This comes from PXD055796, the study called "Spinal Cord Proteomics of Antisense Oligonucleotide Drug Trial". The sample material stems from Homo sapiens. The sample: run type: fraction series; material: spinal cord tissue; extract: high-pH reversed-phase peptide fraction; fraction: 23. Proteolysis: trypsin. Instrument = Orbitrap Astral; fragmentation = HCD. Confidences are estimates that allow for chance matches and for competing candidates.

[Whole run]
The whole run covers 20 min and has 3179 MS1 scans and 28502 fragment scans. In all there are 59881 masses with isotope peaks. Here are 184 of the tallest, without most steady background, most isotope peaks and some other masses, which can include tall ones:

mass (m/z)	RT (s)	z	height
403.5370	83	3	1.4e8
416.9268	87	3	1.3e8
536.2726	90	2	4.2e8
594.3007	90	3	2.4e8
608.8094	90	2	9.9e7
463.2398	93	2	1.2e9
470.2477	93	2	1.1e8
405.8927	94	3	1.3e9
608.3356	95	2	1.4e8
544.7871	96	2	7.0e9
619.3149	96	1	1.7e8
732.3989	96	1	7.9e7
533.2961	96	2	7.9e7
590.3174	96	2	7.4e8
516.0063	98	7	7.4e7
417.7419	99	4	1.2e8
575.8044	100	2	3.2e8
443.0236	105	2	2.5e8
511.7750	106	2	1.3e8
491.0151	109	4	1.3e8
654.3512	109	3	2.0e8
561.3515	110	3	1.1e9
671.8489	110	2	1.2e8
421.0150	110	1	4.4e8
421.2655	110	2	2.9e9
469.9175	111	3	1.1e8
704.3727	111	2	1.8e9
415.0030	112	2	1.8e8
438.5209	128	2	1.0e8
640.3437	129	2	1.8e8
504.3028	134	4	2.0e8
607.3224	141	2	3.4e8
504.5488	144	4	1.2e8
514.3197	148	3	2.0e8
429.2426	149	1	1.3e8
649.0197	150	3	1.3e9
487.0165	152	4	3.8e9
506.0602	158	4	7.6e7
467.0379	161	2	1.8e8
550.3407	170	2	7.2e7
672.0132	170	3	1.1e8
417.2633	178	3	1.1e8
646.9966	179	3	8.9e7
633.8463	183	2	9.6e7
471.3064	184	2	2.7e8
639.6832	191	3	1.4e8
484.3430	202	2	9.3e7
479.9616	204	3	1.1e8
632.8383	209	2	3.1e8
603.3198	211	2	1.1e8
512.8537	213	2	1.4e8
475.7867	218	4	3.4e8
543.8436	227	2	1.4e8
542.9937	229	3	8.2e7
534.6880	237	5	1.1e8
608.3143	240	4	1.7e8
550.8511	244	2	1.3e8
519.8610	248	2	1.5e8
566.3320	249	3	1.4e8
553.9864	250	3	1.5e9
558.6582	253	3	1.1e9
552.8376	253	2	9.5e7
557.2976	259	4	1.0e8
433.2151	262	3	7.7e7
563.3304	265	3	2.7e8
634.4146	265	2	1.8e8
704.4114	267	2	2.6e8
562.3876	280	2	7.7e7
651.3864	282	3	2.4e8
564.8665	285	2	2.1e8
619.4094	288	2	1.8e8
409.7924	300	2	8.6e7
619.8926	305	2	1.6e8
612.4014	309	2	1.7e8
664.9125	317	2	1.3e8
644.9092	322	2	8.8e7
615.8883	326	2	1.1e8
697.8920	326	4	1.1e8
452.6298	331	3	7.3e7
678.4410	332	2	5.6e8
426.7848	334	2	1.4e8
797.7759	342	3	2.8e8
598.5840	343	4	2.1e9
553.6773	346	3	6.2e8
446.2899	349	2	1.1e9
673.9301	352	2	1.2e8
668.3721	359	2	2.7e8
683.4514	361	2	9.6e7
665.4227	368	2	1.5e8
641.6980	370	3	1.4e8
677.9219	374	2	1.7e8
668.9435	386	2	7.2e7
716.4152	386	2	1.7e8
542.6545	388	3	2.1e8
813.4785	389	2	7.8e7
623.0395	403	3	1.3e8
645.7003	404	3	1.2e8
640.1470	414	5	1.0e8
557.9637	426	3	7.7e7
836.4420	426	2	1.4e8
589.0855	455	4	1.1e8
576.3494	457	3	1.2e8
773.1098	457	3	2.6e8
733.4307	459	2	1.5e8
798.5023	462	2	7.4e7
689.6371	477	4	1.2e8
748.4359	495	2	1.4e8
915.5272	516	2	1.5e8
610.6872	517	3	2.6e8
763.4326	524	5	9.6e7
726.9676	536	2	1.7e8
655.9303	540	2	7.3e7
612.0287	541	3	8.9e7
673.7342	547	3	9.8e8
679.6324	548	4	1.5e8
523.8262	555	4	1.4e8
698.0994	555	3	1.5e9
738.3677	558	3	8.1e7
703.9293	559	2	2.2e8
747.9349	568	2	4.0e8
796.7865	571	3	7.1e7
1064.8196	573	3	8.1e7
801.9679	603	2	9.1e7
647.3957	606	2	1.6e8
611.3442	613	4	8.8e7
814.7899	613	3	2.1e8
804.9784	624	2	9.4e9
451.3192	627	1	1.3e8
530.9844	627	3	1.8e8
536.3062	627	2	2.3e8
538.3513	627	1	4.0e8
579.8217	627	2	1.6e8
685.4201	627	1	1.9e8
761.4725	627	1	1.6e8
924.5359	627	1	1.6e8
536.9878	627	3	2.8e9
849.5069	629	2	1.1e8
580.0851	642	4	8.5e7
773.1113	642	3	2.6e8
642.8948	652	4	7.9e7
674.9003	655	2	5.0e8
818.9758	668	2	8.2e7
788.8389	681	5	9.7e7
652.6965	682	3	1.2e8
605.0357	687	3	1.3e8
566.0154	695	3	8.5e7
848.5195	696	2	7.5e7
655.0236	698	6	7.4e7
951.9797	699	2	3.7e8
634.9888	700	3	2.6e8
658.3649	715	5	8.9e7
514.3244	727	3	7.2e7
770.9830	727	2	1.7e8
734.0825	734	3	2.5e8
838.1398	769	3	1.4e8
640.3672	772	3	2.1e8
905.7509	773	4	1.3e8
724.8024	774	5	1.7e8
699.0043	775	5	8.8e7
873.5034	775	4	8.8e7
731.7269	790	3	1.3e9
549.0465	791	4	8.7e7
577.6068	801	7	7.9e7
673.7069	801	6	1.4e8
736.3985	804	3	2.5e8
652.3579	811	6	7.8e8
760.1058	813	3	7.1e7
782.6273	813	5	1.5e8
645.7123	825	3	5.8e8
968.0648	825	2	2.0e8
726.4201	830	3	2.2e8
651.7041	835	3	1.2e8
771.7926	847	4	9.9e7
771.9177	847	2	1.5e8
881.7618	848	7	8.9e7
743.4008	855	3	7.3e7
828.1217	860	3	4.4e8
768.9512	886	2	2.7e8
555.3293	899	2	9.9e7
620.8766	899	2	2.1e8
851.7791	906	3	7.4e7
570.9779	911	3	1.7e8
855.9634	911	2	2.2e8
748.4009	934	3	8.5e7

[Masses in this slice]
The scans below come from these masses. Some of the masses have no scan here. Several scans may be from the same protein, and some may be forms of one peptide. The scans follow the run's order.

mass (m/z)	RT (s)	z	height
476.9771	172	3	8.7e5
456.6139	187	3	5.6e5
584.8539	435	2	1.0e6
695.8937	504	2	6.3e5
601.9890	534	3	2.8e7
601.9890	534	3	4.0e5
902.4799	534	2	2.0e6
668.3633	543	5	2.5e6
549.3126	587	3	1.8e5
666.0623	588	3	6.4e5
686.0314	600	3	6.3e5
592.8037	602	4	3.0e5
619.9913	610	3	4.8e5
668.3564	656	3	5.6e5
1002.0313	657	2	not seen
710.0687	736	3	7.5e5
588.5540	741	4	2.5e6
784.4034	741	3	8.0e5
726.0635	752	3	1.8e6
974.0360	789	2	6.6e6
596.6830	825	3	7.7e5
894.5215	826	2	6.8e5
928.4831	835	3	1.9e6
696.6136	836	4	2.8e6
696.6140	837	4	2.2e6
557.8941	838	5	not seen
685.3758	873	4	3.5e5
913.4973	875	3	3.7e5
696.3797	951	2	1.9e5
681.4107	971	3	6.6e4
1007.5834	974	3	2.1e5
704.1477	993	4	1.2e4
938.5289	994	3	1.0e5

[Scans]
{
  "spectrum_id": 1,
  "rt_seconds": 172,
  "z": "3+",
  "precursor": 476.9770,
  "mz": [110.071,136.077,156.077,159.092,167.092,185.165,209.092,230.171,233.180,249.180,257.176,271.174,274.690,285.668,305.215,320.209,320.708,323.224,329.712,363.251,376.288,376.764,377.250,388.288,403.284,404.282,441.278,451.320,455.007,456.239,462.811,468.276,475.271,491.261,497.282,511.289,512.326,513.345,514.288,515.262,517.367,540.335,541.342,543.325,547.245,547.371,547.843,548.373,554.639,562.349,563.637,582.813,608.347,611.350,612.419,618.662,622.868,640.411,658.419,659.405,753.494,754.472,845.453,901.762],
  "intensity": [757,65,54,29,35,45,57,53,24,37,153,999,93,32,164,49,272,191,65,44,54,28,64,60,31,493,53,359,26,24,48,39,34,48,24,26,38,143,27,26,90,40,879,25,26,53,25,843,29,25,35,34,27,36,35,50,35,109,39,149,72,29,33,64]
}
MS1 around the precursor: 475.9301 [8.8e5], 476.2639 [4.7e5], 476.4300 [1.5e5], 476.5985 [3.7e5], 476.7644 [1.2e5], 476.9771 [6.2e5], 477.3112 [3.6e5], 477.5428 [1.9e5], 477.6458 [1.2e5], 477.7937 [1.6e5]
Interpretation: [TMTpro]-VHVIQPK[TMTpro], confident, 98%
From: C-Jun-amino-terminal kinase-interacting protein 3 (MAPK8IP3, Q9UPT6)
Peak assignments: H immonium = 110.071, b2++ = 271.174, y2++ = 274.690, cleaved tag = 305.215, b3++ = 320.708, a1 = 376.288, b4++ = 377.250, b1 = 404.282, b5++ = 441.278, y1 = 451.320, a2 = 513.345, b2 = 541.342, y2 = 548.373, a3 = 612.419, b3 = 640.411, y3-H2O = 658.419, y3-NH3 = 659.405, b4 = 753.494

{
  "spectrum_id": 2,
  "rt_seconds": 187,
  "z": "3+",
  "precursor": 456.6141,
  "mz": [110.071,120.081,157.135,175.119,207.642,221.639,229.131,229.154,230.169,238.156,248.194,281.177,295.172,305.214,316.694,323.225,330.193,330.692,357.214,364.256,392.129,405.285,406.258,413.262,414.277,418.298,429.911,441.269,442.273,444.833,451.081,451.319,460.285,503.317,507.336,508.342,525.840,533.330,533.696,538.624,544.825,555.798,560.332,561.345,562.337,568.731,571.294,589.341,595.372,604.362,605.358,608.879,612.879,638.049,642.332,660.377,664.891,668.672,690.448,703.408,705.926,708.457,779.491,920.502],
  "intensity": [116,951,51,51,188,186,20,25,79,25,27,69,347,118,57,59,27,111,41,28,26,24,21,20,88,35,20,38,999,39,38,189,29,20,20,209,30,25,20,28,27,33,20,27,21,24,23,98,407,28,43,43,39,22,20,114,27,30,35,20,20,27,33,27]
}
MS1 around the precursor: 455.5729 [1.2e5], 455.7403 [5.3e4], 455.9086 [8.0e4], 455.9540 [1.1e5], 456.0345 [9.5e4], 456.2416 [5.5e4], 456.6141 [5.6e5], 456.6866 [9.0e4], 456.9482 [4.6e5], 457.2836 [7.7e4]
Interpretation: [TMTpro]-HFALSGK[TMTpro], confident, 99%
From: SRSF protein kinase 2 (SRPK2, P78362)
Peak assignments: H immonium = 110.071, F immonium = 120.081, b1++ = 221.639, b2++ = 295.172, cleaved tag = 305.214, b3++ = 330.692, a1 = 414.277, b1 = 442.273, y1 = 451.319, y2 = 508.342, a2 = 561.345, b2 = 589.341, y3 = 595.372, b3 = 660.377, y4-H2O = 690.448, y4 = 708.457, y5 = 779.491

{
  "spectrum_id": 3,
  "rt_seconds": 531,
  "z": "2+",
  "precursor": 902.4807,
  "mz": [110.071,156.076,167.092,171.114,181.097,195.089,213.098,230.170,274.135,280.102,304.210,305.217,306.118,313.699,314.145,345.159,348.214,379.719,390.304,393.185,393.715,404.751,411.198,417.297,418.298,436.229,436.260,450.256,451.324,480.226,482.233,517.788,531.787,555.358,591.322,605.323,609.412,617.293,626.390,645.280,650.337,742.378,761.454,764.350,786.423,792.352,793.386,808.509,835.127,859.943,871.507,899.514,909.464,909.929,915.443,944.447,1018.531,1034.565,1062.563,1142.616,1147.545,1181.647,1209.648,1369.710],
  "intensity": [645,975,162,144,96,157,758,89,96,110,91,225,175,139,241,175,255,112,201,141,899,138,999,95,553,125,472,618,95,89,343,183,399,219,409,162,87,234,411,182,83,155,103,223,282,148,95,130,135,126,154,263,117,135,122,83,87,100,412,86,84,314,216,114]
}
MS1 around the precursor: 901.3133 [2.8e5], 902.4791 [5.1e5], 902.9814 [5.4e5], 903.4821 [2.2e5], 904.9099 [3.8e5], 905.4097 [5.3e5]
Interpretation: [TMTpro]-IHAC[Carbamidomethyl]LYFIAPTGH, confident, 99%
From: Septin-11 (SEPTIN11, Q9NVA2)
Peak assignments: H immonium = 110.071, y1 = 156.076, y2 = 213.098, y3 = 314.145, internal-AC[Carbamidomethyl]L = 345.159, a1 = 390.304, y4-H2O = 393.185, y4 = 411.198, b1 = 418.298, y5 = 482.233, b6++ = 531.787, b2 = 555.358, b7++ = 605.323, b3 = 626.390, y7 = 742.378, b4 = 786.423, a5 = 871.507, b5 = 899.514, y9 = 1018.531, b6 = 1062.563, a7 = 1181.647, b7 = 1209.648

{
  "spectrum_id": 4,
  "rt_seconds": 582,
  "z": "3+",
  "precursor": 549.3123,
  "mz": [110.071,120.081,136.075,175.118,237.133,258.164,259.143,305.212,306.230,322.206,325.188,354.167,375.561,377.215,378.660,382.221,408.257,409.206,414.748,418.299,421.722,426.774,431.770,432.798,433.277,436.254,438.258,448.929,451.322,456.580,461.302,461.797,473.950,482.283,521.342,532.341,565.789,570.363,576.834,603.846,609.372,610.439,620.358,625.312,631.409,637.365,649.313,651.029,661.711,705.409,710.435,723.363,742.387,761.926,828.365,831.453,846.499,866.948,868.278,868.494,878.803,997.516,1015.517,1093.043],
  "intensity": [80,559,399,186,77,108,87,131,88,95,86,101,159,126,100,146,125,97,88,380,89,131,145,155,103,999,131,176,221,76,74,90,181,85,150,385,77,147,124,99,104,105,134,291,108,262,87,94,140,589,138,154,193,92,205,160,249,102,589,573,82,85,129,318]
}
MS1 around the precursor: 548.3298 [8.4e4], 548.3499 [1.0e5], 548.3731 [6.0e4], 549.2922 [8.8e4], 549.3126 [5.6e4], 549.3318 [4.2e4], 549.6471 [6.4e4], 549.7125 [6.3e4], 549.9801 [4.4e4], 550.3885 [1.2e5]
Interpretation: [TMTpro]-LNVGGTYFLTTR, confident, 99%
From: BTB/POZ domain-containing protein KCTD5 (KCTD5, Q9NXV2)
Peak assignments: F immonium = 120.081, Y immonium = 136.075, y1 = 175.118, y2-NH3 = 259.143, cleaved tag = 305.212, y3 = 377.215, b1 = 418.299, b2 = 532.341, b3 = 631.409, y5 = 637.365, b6 = 846.499, y9-H2O = 997.516, y9 = 1015.517

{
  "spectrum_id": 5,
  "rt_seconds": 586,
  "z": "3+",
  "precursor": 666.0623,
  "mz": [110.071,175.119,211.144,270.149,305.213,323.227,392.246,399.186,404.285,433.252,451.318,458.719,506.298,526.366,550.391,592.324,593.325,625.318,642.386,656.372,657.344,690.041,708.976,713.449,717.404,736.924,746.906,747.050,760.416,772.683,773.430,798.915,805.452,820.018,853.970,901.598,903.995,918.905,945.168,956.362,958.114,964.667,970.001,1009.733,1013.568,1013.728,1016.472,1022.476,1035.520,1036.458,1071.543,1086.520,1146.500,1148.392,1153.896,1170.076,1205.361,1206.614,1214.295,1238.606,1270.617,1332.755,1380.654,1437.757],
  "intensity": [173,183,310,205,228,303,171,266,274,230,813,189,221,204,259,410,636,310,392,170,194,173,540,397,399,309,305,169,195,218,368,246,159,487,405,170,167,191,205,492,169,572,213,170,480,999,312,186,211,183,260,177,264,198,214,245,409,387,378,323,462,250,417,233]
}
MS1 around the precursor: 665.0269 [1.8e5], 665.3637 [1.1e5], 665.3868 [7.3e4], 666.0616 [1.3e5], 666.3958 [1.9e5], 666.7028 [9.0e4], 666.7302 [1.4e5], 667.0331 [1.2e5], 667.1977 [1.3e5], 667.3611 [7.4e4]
Interpretation: [TMTpro]-SNSPPGLLNVYVK[TMTpro], fairly confident, 90%
From: Receptor-type tyrosine-protein phosphatase mu (PTPRM, P28827)
Peak assignments: cleaved tag = 305.213, b1 = 392.246, y1 = 451.318, b2 = 506.298, y2 = 550.391, b3 = 593.325, y3 = 713.449

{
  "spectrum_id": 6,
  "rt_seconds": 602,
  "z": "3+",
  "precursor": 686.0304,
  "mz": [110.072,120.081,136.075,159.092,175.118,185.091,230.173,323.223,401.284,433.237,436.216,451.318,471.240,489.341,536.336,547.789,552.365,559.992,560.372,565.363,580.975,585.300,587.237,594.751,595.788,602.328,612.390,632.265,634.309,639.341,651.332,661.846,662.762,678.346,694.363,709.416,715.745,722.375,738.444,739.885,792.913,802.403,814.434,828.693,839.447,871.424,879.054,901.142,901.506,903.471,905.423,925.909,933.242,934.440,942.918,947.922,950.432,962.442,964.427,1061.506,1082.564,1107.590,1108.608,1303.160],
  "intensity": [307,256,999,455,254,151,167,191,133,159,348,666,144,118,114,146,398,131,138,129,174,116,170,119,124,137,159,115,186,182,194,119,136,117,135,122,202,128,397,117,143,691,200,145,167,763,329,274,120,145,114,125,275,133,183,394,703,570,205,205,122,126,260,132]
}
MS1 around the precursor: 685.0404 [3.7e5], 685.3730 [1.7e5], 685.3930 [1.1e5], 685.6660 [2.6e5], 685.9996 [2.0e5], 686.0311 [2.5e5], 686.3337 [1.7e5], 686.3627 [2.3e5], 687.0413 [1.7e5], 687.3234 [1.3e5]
Interpretation: [TMTpro]-GNYYC[Carbamidomethyl]VVSAWTK[TMTpro], confident, 99%
From: Prostaglandin F2 receptor negative regulator (PTGFRN, Q9P2B2)
Peak assignments: Y immonium = 136.075, W immonium = 159.092, y1 = 451.318, y2 = 552.365, b3 = 639.341, y3 = 738.444, b4 = 802.403, a5 = 934.440, b5 = 962.442, b6 = 1061.506

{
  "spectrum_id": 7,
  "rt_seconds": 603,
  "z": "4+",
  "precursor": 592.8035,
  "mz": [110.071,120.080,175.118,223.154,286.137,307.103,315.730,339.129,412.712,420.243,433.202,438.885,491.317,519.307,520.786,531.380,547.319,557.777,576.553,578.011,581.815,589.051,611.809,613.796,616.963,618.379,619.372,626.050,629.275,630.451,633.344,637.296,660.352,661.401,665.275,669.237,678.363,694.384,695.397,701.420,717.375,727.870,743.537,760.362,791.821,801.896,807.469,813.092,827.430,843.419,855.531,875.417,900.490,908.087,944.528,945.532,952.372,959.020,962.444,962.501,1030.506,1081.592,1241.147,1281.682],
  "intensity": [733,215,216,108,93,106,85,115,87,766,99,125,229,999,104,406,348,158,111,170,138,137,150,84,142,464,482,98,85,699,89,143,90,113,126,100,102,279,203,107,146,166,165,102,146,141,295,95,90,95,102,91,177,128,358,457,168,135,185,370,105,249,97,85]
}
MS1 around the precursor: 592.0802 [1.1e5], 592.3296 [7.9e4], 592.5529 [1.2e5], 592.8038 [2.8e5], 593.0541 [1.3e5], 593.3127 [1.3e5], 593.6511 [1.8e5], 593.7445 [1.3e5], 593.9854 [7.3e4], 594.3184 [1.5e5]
Interpretation: [TMTpro]-DVVM[Oxidation]MENFHHIFATLSR picked at isotope +1, leaning, 80%; alternatively [TMTpro]-DVVMM[Oxidation]ENFHHIFATLSR picked at isotope +1, doubtful, 15%
From: Exocyst complex component 1 (EXOC1, Q9NV70)
Peak assignments for the leading candidate: H immonium = 110.071, F immonium = 120.080, y1 = 175.118, b1 = 420.243, a2 = 491.317, b2 = 519.307, y5 = 547.319, p-CH4SO++++ = 576.553, y15+++ = 616.963, b3 = 618.379, y6 = 694.384, y12-NH3++ = 727.870, y13++ = 801.896, y7 = 807.469, y14++ = 875.417, y8 = 944.528, y8 isotope = 945.532, y9 = 1081.592

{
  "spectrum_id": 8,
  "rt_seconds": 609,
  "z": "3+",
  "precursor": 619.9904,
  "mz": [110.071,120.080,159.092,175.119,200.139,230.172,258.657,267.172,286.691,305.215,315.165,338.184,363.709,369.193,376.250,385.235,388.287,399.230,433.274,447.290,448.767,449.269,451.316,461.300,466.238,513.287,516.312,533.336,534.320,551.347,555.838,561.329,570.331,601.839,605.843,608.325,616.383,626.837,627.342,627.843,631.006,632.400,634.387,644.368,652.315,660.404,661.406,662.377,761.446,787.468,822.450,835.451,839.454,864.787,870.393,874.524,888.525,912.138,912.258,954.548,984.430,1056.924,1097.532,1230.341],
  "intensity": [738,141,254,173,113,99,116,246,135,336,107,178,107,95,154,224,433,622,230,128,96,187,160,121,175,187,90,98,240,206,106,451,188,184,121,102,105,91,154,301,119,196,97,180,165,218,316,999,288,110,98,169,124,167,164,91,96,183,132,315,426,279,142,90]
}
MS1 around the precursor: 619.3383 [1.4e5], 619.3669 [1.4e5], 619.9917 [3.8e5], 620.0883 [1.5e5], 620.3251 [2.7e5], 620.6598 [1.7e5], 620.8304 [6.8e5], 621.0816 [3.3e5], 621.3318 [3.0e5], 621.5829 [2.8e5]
Interpretation: [TMTpro]-AASQVLNSMWQYR, confident, 99%
From: Catenin delta-2 (CTNND2, Q9UQB3)
Peak assignments: W immonium = 159.092, y1 = 175.119, cleaved tag = 305.215, internal-SQV = 315.165, y2 = 338.184, b1 = 376.250, b2 = 447.290, y3 = 466.238, b3-H2O = 516.312, b3 = 534.320, a4 = 634.387, b4-H2O = 644.368, y4 = 652.315, b4 = 662.377, b5 = 761.446, y6 = 870.393, b6 = 874.524, y7 = 984.430, y8 = 1097.532

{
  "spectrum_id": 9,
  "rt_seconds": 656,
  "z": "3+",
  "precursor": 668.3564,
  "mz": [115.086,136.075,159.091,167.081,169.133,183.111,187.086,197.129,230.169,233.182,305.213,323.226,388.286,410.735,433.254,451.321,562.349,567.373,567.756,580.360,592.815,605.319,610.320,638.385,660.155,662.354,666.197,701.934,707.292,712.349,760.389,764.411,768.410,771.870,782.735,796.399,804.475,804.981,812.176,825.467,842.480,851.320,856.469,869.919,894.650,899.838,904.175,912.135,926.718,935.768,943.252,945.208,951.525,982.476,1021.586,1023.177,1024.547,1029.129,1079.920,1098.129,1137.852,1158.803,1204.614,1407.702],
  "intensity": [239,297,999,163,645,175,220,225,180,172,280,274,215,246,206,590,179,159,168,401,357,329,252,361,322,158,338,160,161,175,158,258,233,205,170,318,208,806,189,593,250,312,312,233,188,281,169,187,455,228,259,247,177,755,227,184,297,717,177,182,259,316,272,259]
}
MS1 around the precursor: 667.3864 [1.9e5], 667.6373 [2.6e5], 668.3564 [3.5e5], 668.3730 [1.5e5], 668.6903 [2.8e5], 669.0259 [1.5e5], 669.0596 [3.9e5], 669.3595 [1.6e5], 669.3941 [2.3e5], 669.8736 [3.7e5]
Interpretation: [TMTpro]-SMSWWPVSSAEK[TMTpro], confident, 99%
From: Integrin alpha-7 (ITGA7, Q13683)
Peak assignments: W immonium = 159.091, cleaved tag = 305.213, y1 = 451.321, y2-H2O = 562.349, y2 = 580.360, b3 = 610.320, p-H2O+++ = 662.354, a4 = 768.410, b4 = 796.399, y5 = 825.467, b5 = 982.476, y7 = 1021.586

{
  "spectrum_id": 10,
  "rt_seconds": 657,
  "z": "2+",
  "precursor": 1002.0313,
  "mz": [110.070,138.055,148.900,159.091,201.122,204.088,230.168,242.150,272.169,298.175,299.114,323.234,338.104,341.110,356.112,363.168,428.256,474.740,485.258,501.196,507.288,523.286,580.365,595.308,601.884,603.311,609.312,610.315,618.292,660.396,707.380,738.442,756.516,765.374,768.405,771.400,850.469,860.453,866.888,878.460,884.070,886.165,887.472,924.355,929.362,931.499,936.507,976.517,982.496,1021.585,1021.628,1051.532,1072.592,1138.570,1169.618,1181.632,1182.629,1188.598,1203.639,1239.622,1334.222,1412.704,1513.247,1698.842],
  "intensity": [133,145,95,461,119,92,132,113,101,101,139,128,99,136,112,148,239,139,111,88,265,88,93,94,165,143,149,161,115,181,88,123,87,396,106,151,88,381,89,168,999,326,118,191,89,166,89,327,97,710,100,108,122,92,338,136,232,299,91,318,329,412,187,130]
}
Interpretation: [TMTpro]-SMSWWPVSSAEK[TMTpro], tentative, 45%; alternatively something unlisted, tentative, 55%
From: Integrin alpha-7 (ITGA7, Q13683), if the peptide is right
Peak assignments: W immonium = 159.091, b2 = 523.286, y2 = 580.365, b3 = 610.315, y4 = 738.442, b5 = 982.496, y7 = 1021.585

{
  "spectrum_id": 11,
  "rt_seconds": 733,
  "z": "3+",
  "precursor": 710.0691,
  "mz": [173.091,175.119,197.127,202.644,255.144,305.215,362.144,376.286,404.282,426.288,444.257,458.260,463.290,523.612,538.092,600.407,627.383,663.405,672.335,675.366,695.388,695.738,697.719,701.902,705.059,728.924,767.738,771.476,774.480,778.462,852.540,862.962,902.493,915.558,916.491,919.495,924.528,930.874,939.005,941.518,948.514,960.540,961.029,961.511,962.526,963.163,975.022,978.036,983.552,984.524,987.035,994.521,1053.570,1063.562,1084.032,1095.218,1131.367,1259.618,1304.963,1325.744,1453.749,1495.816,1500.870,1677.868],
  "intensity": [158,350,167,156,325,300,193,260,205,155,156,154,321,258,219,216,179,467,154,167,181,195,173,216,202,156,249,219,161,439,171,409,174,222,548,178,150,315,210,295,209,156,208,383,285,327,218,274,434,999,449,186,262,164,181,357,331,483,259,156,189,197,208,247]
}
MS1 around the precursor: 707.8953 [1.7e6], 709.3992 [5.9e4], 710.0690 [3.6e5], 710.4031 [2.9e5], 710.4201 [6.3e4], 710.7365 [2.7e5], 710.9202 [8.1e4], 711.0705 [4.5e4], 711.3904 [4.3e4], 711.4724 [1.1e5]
Interpretation: [TMTpro]-VPVLRPMDLMVEATPR, confident, 99%
From: Serine/threonine-protein phosphatase 2A 55 kDa regulatory subunit B beta isoform (PPP2R2B, Q00005)
Peak assignments: y1 = 175.119, y2-NH3 = 255.144, cleaved tag = 305.215, a1 = 376.286, b1 = 404.282, b5-H2O++ = 426.288, y4 = 444.257, b3 = 600.407, b9++ = 663.405, b10++ = 728.924, b11++ = 778.462, y15++ = 862.962, y8 = 916.491, y11 = 1259.618

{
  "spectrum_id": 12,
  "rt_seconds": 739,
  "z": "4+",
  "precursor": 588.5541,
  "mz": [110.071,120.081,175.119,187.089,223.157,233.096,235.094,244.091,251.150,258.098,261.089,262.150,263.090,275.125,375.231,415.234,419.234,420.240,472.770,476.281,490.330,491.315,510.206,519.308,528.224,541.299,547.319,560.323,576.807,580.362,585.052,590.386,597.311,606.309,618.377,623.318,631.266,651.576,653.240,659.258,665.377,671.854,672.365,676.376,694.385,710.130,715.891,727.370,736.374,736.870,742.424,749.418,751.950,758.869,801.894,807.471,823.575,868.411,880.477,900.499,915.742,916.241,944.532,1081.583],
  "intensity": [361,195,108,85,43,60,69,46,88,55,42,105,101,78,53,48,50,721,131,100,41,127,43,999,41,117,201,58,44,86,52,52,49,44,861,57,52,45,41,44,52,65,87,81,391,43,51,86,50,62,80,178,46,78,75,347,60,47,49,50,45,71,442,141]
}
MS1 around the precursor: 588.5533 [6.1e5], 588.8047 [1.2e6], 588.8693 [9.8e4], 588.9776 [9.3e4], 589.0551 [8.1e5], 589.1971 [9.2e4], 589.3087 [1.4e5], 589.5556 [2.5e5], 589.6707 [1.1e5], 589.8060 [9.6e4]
Interpretation: [TMTpro]-DVVMMENFHHIFATLSR, confident, 99%
From: Exocyst complex component 1 (EXOC1, Q9NV70)
Peak assignments: H immonium = 110.071, F immonium = 120.081, y1 = 175.119, internal-HI-CO = 223.157, internal-ME-CO = 233.096, internal-MM-CO = 235.094, internal-EN = 244.091, internal-HI = 251.150, internal-ME = 261.089, y2 = 262.150, internal-MM = 263.090, internal-HH = 275.125, y3 = 375.231, b1 = 420.240, y8++ = 472.770, y4 = 476.281, a2 = 491.315, b2 = 519.308, y9++ = 541.299, y5 = 547.319, a3 = 590.386, b3 = 618.377, y11++ = 671.854, y6-H2O = 676.376, y6 = 694.385, y12-H2O++ = 727.370, y12++ = 736.374, y12++ isotope = 736.870, b4 = 749.418, y13++ = 801.894, y7 = 807.471, y8 = 944.532, y9 = 1081.583

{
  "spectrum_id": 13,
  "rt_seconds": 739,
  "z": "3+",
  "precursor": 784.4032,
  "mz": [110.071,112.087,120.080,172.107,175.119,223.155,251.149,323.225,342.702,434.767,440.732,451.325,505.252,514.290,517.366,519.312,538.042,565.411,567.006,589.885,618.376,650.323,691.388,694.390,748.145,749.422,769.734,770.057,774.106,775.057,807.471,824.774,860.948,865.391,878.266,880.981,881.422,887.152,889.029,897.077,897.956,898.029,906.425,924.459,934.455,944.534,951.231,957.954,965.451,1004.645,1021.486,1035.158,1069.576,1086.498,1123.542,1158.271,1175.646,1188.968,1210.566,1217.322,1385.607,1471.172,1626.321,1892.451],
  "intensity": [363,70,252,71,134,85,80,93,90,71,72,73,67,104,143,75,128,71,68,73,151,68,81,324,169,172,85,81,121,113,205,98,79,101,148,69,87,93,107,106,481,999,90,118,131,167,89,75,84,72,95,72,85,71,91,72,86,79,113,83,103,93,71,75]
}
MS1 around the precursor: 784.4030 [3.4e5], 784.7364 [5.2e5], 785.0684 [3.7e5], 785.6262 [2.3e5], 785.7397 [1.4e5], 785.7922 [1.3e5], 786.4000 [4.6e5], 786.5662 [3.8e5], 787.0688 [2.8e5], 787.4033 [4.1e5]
Same neutral mass as scan 12, in a different charge state and at about the same time. Recurring here: scan 12's b2, b3, b4, y1, y6, y7 and y8.
Interpretation: [TMTpro]-DVVMMENFHHIFATLSR, confident, 99%
From: Exocyst complex component 1 (EXOC1, Q9NV70)
Peak assignments: H immonium = 110.071, R-NH3 immonium = 112.087, F immonium = 120.080, y1 = 175.119, b2 = 519.312, b3 = 618.376, y6 = 694.390, b4 = 749.422, y7 = 807.471, y8 = 944.534, b7 = 1123.542

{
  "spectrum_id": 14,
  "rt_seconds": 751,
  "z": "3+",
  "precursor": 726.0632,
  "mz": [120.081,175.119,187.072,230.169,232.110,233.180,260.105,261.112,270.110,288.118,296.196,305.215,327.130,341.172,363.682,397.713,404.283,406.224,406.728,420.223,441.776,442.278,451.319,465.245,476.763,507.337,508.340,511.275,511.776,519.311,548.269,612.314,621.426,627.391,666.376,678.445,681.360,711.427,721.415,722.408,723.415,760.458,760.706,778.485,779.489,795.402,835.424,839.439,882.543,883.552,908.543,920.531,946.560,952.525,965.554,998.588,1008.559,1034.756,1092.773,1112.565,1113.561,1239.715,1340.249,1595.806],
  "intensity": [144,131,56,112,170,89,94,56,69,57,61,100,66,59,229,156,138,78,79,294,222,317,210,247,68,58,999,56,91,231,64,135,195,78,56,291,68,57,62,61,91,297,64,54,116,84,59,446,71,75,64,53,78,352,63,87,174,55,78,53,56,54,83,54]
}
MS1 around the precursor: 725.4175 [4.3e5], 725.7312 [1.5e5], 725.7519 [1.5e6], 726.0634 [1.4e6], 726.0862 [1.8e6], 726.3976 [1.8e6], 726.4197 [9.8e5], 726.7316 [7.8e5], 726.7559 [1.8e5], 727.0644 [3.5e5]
Interpretation: [TMTpro]-C[Carbamidomethyl]FNILC[Carbamidomethyl]VGETGIGK[TMTpro], tentative, 60%; alternatively [TMTpro]-C[Carbamidomethyl]FNILC[Carbamidomethyl]VGETGLGK[TMTpro], doubtful, 35%
From: Septin-11 (SEPTIN11, Q9NVA2) (or a close relative)
Peak assignments for the leading candidate: F immonium = 120.081, internal-GET-H2O = 270.110, internal-GET = 288.118, cleaved tag = 305.215, y1 = 451.319, b1 = 465.245, y2 = 508.340, b2 = 612.314, y3 = 621.426, y4 = 678.445, y5 = 779.489, b4 = 839.439, y6 = 908.543, b5 = 952.525, y7 = 965.554, b6 = 1112.565, b6 isotope = 1113.561

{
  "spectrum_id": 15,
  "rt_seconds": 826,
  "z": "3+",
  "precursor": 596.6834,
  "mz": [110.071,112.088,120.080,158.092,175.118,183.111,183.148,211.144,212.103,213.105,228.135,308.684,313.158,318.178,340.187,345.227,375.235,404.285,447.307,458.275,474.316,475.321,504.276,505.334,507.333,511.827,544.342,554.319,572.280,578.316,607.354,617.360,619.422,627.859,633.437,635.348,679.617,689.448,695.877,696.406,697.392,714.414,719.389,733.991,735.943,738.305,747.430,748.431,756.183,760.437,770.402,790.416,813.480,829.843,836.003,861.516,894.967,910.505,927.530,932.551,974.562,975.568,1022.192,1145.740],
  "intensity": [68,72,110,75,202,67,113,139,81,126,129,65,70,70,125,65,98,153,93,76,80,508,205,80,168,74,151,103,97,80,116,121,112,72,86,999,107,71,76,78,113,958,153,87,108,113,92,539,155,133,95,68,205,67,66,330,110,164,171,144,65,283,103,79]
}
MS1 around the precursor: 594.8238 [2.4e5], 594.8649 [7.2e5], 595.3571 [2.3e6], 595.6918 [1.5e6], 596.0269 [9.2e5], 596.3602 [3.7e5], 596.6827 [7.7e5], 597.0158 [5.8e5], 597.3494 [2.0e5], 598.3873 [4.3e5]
Interpretation: [TMTpro]-VAC[Carbamidomethyl]LLNVPIESLR, confident, 99%
From: Probable E3 ubiquitin-protein ligase HECTD4 (HECTD4, Q9Y4D8)
Peak assignments: R-NH3 immonium = 112.088, y1-NH3 = 158.092, y1 = 175.118, internal-PI-CO = 183.148, internal-PI = 211.144, internal-LN = 228.135, internal-PIE = 340.187, y3 = 375.235, b1 = 404.285, b2 = 475.321, y4 = 504.276, a3 = 607.354, y5 = 617.360, b3 = 635.348, y6-H2O = 696.406, y6-NH3 = 697.392, y6 = 714.414, b4 = 748.431, y7 = 813.480, b5 = 861.516, y8-NH3 = 910.505, y8 = 927.530, b6 = 975.568

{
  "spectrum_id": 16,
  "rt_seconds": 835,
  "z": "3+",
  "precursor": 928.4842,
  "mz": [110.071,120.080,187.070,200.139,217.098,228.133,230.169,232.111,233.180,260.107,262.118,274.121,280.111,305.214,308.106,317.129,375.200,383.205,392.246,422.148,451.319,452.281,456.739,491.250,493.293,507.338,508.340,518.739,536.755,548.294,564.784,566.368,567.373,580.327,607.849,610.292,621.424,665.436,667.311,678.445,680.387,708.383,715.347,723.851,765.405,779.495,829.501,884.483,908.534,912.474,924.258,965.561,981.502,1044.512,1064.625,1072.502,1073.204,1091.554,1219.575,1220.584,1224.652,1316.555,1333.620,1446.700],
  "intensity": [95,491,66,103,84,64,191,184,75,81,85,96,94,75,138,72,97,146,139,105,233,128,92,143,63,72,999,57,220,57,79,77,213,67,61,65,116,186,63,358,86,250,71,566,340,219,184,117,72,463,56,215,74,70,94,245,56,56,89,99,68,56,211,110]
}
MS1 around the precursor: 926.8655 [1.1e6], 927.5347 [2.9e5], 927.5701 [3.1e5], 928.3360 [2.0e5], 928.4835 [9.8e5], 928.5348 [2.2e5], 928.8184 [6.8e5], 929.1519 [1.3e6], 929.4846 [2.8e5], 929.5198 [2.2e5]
Interpretation: [TMTpro]-STSQGFC[Carbamidomethyl]FNILC[Carbamidomethyl]VGETGIGK[TMTpro], confident, 99%
From: Septin-11 (SEPTIN11, Q9NVA2)
Peak assignments: F immonium = 120.080, internal-GE = 187.070, internal-NI-CO = 200.139, internal-NI = 228.133, internal-C[Carbamidomethyl]V-CO = 232.111, internal-C[Carbamidomethyl]V = 260.107, internal-FN = 262.118, internal-LC[Carbamidomethyl] = 274.121, internal-FC[Carbamidomethyl]-CO = 280.111, cleaved tag = 305.214, internal-FC[Carbamidomethyl] = 308.106, internal-C[Carbamidomethyl]VG = 317.129, internal-FNI = 375.200, b1 = 392.246, internal-C[Carbamidomethyl]FN = 422.148, y1 = 451.319, b2 = 493.293, y2 = 508.340, b3 = 580.327, y3 = 621.424, y4 = 678.445, a4 = 680.387, b4 = 708.383, b5 = 765.405, y5 = 779.495, a6 = 884.483, y6 = 908.534, b6 = 912.474, y7 = 965.561, a7 = 1044.512, y8 = 1064.625, b7 = 1072.502, b8 = 1219.575, b8 isotope = 1220.584, y9 = 1224.652, b9 = 1333.620, b10 = 1446.700

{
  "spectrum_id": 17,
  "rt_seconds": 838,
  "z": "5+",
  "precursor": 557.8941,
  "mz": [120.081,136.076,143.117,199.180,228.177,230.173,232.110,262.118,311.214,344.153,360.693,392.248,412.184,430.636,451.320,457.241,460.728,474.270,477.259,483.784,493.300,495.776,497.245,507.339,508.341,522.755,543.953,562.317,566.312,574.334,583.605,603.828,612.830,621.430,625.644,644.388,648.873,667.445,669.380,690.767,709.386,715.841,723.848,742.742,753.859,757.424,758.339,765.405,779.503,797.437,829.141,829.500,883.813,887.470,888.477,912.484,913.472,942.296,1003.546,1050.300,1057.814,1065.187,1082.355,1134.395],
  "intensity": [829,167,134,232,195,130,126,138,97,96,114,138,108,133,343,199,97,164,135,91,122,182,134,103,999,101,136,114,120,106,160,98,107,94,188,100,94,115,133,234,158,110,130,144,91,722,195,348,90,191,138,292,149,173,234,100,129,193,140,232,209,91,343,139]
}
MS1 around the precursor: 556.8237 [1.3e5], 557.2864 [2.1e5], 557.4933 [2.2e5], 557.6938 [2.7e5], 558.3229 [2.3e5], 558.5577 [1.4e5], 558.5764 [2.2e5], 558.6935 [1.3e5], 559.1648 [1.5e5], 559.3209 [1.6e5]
Interpretation: [TMTpro]-STSQGFC[Carbamidomethyl]FNILC[Carbamidomethyl]VGETGIGK[TMTpro] picked at isotope +2, confident, 99%
From: Septin-11 (SEPTIN11, Q9NVA2)
Peak assignments: F immonium = 120.081, y3++ = 311.214, b1 = 392.248, y1 = 451.320, y7-H2O++ = 474.270, b2 = 493.300, y2 = 508.341, b3-H2O = 562.317, y9-H2O++ = 603.828, y9++ = 612.830, y3 = 621.430, y10++ = 669.380, b5 = 765.405, y5 = 779.503, b6 = 912.484

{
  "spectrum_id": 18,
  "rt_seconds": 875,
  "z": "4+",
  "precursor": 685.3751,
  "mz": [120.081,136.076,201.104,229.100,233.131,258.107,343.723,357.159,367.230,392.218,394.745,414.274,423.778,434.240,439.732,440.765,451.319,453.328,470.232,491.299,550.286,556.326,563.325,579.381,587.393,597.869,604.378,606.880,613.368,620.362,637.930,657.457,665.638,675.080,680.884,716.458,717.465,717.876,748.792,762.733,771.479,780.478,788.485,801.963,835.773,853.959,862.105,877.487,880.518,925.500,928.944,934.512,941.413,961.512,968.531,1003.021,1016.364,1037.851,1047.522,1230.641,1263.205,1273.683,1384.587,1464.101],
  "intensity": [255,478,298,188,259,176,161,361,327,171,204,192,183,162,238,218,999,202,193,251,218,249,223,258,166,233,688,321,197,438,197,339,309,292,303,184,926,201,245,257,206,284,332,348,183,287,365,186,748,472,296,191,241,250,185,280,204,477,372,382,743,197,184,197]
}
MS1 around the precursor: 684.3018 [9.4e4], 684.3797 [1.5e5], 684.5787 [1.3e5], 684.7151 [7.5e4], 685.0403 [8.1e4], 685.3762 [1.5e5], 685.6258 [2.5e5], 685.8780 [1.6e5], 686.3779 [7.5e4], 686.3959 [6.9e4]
Interpretation: [TMTpro]-WLLYPMQVELEGGQGPGQK[TMTpro], fairly confident, 90%
From: Integrin alpha-7 (ITGA7, Q13683)
Peak assignments: Y immonium = 136.076, internal-PMQ = 357.159, y4++ = 367.230, y1 = 451.319, b1 = 491.299, y2 = 579.381, b2 = 604.378, p-H2O++++ = 680.884, b3 = 717.465, b4 = 880.518, y16-NH3++ = 1003.021

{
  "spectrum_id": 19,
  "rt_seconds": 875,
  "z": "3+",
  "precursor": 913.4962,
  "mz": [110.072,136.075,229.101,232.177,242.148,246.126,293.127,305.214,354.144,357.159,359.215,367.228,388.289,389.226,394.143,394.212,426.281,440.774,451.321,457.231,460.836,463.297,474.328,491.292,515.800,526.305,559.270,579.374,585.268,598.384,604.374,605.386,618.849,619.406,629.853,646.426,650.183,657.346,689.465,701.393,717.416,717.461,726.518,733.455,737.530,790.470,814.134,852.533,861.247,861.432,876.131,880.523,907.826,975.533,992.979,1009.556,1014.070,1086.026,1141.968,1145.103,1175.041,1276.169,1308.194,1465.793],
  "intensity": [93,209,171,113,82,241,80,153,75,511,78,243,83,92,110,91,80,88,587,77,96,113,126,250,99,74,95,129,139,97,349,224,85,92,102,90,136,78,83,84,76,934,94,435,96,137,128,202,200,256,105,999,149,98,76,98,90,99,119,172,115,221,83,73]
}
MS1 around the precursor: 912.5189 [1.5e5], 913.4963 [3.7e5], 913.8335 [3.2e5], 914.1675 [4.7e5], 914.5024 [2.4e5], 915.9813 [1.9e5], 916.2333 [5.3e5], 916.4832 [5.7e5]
The same neutral mass as scan 18, at another charge and at about the same time. Shared peaks include scan 18's b1, b2, b3, b4, y1, y2 and y4++.
Interpretation: [TMTpro]-WLLYPMQVELEGGQGPGQK[TMTpro], fairly confident, 90%
From: Integrin alpha-7 (ITGA7, Q13683)
Peak assignments: Y immonium = 136.075, internal-PM = 229.101, cleaved tag = 305.214, internal-PMQ = 357.159, y4++ = 367.228, y1 = 451.321, a1 = 463.297, b1 = 491.292, y2 = 579.374, internal-PMQVE = 585.268, b2 = 604.374, a3 = 689.465, b3 = 717.461, y4 = 733.455, y5 = 790.470, b4 = 880.523, p-NH3+++ = 907.826

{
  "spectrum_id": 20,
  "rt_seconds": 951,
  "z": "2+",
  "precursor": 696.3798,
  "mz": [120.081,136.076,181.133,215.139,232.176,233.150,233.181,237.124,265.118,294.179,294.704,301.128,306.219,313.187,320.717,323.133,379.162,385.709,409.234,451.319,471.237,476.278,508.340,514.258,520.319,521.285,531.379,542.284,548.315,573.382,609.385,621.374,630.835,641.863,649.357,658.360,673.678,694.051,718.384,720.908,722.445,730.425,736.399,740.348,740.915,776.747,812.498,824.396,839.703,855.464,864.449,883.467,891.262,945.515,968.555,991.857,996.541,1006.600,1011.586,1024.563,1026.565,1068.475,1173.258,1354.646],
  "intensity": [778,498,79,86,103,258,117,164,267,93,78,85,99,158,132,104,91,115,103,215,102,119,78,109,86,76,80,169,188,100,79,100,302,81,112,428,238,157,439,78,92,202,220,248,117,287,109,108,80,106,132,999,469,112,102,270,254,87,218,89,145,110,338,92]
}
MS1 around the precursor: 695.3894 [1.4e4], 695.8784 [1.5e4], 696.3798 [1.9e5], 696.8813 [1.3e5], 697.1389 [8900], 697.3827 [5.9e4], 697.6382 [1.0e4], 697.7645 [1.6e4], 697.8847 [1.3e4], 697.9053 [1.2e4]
Interpretation: [TMTpro]-GWTSFIYTI, confident, 99%
From: Pirin (PIR, O00625)
Peak assignments: F immonium = 120.081, Y immonium = 136.076, y2-H2O = 215.139, y2 = 233.150, a2 = 520.319, b2 = 548.315, a3 = 621.374, b3 = 649.357, b4-H2O = 718.384, b4 = 736.399, a5 = 855.464, b5 = 883.467, a6 = 968.555, b6 = 996.541

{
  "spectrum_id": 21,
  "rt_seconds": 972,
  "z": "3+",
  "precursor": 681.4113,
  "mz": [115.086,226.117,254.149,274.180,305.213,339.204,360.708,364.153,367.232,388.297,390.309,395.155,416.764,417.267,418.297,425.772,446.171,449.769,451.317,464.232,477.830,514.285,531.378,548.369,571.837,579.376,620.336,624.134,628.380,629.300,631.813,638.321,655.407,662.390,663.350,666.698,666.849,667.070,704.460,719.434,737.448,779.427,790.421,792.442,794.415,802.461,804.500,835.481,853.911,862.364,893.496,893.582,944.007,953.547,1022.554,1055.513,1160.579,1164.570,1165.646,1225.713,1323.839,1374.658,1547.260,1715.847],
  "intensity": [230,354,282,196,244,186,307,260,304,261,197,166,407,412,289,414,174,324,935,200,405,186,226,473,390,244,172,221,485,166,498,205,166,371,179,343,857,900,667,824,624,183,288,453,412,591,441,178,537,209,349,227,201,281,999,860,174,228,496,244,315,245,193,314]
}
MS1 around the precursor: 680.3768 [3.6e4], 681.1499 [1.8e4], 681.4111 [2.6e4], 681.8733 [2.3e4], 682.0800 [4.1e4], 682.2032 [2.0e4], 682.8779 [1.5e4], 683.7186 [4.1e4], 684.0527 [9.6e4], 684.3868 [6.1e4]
Interpretation: none found

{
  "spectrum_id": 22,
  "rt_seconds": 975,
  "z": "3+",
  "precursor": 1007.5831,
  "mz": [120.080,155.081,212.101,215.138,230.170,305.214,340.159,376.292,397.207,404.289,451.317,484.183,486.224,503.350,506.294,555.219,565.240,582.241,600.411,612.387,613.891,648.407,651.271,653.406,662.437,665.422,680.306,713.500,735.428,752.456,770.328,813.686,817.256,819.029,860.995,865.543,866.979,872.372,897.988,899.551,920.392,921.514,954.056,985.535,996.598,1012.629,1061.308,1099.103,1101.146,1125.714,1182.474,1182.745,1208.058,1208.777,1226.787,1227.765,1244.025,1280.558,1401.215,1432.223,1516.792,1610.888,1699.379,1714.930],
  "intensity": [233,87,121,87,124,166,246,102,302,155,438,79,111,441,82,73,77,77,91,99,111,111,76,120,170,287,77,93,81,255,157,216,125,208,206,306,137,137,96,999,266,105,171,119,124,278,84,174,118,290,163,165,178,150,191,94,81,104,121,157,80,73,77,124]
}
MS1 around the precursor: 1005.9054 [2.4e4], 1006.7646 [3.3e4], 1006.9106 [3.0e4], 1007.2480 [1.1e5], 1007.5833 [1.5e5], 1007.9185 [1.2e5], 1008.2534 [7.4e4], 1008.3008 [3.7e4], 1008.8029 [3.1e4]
Interpretation: [TMTpro]-VVPLADIITPN[Deamidated]QFEAELLSGRK[TMTpro] picked at isotope +1, tentative, 55%; alternatively [TMTpro]-VVPLADIITPNQ[Deamidated]FEAELLSGRK[TMTpro] picked at isotope +1, doubtful, 15%; alternatively something unlisted, doubtful, 30%
From: Pyridoxal kinase (PDXK, O00764), if the peptide is right
Peak assignments for the leading candidate: F immonium = 120.080, cleaved tag = 305.214, a1 = 376.292, internal-PLAD = 397.207, b1 = 404.289, y1 = 451.317, b2 = 503.350, b3 = 600.411, b4 = 713.500, b6 = 899.551, b7 = 1012.629, b8 = 1125.714, b9-H2O = 1208.777, b9 = 1226.787

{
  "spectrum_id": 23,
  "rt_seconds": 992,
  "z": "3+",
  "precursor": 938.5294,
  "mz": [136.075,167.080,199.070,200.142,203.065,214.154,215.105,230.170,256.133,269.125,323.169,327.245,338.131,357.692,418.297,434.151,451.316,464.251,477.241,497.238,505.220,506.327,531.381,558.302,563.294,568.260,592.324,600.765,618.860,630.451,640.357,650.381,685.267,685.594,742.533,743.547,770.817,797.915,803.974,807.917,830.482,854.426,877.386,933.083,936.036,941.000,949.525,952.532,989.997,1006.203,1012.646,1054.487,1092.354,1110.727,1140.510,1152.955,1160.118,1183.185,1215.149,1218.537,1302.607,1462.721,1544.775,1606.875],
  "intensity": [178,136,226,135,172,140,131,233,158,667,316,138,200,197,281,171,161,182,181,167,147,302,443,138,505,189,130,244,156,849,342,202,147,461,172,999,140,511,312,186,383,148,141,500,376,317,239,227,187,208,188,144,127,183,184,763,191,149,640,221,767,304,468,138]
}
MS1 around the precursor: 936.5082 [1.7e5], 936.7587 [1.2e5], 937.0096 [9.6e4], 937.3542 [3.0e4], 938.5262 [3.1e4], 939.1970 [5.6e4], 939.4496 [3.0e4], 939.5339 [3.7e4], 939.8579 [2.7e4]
Interpretation: [TMTpro]-LIVLPNGVLQILDVQESDAGPYR, fairly confident, 90%
From: Immunoglobulin superfamily DCC subclass member 4 (IGDCC4, Q8TDY8)
Peak assignments: Y immonium = 136.075, internal-PNG = 269.125, b1 = 418.297, b2 = 531.381, y5 = 563.294, b3 = 630.451, b4 = 743.547, y8-NH3 = 877.386, b8 = 1110.727, y11-H2O = 1218.537, y13 = 1462.721

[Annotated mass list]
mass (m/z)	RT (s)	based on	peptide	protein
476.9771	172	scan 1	[TMTpro]-VHVIQPK[TMTpro]	MAPK8IP3
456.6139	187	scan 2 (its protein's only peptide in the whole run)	[TMTpro]-HFALSGK[TMTpro]	SRPK2 (rests on one peptide)
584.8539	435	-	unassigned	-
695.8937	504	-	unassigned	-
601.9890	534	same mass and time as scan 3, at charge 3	[TMTpro]-IHAC[Carbamidomethyl]LYFIAPTGH	SEPTIN11
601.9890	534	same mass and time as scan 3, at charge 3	[TMTpro]-IHAC[Carbamidomethyl]LYFIAPTGH	SEPTIN11
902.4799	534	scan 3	[TMTpro]-IHAC[Carbamidomethyl]LYFIAPTGH	SEPTIN11
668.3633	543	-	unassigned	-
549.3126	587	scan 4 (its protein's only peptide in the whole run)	[TMTpro]-LNVGGTYFLTTR	KCTD5 (rests on one peptide)
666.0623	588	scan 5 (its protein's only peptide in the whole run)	[TMTpro]-SNSPPGLLNVYVK[TMTpro]	PTPRM (rests on one peptide)
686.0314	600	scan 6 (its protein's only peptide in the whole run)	[TMTpro]-GNYYC[Carbamidomethyl]VVSAWTK[TMTpro]	PTGFRN (rests on one peptide)
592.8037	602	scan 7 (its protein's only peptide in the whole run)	[TMTpro]-DVVM[Oxidation]MENFHHIFATLSR picked at isotope +1 (site uncertain)	EXOC1 (rests on one peptide)
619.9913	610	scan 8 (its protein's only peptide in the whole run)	[TMTpro]-AASQVLNSMWQYR	CTNND2 (rests on one peptide)
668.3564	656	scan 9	[TMTpro]-SMSWWPVSSAEK[TMTpro]	ITGA7
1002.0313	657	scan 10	[TMTpro]-SMSWWPVSSAEK[TMTpro] (only a guess)	ITGA7, if the peptide is right
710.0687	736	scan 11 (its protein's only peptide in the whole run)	[TMTpro]-VPVLRPMDLMVEATPR	PPP2R2B (rests on one peptide)
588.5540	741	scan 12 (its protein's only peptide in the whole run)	[TMTpro]-DVVMMENFHHIFATLSR	EXOC1 (rests on one peptide)
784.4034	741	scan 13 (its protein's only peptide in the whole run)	[TMTpro]-DVVMMENFHHIFATLSR	EXOC1 (rests on one peptide)
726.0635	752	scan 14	[TMTpro]-C[Carbamidomethyl]FNILC[Carbamidomethyl]VGETGIGK[TMTpro] (I or L uncertain)	SEPTIN11 (or a close relative)
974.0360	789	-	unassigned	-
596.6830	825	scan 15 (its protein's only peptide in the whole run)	[TMTpro]-VAC[Carbamidomethyl]LLNVPIESLR	HECTD4 (rests on one peptide)
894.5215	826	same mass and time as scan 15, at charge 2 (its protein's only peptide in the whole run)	[TMTpro]-VAC[Carbamidomethyl]LLNVPIESLR	HECTD4 (rests on one peptide)
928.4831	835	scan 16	[TMTpro]-STSQGFC[Carbamidomethyl]FNILC[Carbamidomethyl]VGETGIGK[TMTpro]	SEPTIN11
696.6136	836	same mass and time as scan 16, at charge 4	[TMTpro]-STSQGFC[Carbamidomethyl]FNILC[Carbamidomethyl]VGETGIGK[TMTpro]	SEPTIN11
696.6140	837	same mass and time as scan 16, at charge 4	[TMTpro]-STSQGFC[Carbamidomethyl]FNILC[Carbamidomethyl]VGETGIGK[TMTpro]	SEPTIN11
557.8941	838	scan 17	[TMTpro]-STSQGFC[Carbamidomethyl]FNILC[Carbamidomethyl]VGETGIGK[TMTpro] picked at isotope +2	SEPTIN11
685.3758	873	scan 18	[TMTpro]-WLLYPMQVELEGGQGPGQK[TMTpro]	ITGA7
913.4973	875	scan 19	[TMTpro]-WLLYPMQVELEGGQGPGQK[TMTpro]	ITGA7
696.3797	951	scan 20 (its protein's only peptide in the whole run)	[TMTpro]-GWTSFIYTI	PIR (rests on one peptide)
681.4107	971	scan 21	unassigned	-
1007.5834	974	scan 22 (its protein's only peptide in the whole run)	[TMTpro]-VVPLADIITPN[Deamidated]QFEAELLSGRK[TMTpro] picked at isotope +1 (uncertain)	PDXK, if the peptide is right (rests on one peptide)
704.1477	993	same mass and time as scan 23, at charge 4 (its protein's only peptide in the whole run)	[TMTpro]-LIVLPNGVLQILDVQESDAGPYR	IGDCC4 (rests on one peptide)
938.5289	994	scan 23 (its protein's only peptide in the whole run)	[TMTpro]-LIVLPNGVLQILDVQESDAGPYR	IGDCC4 (rests on one peptide)

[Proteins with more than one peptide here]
- Scans 3, 14, 16 and 17: 3 peptides of Septin-11 (SEPTIN11, Q9NVA2). These scans cover residues 35-54 and 147-159 of its 429 residues. 1 of the peptides could also come from a close relative.
- Scans 9, 18 and 19: 2 peptides of Integrin alpha-7 (ITGA7, Q13683). These scans cover residues 918-936 and 975-986 of its 1181 residues. Scan 10 may belong here too.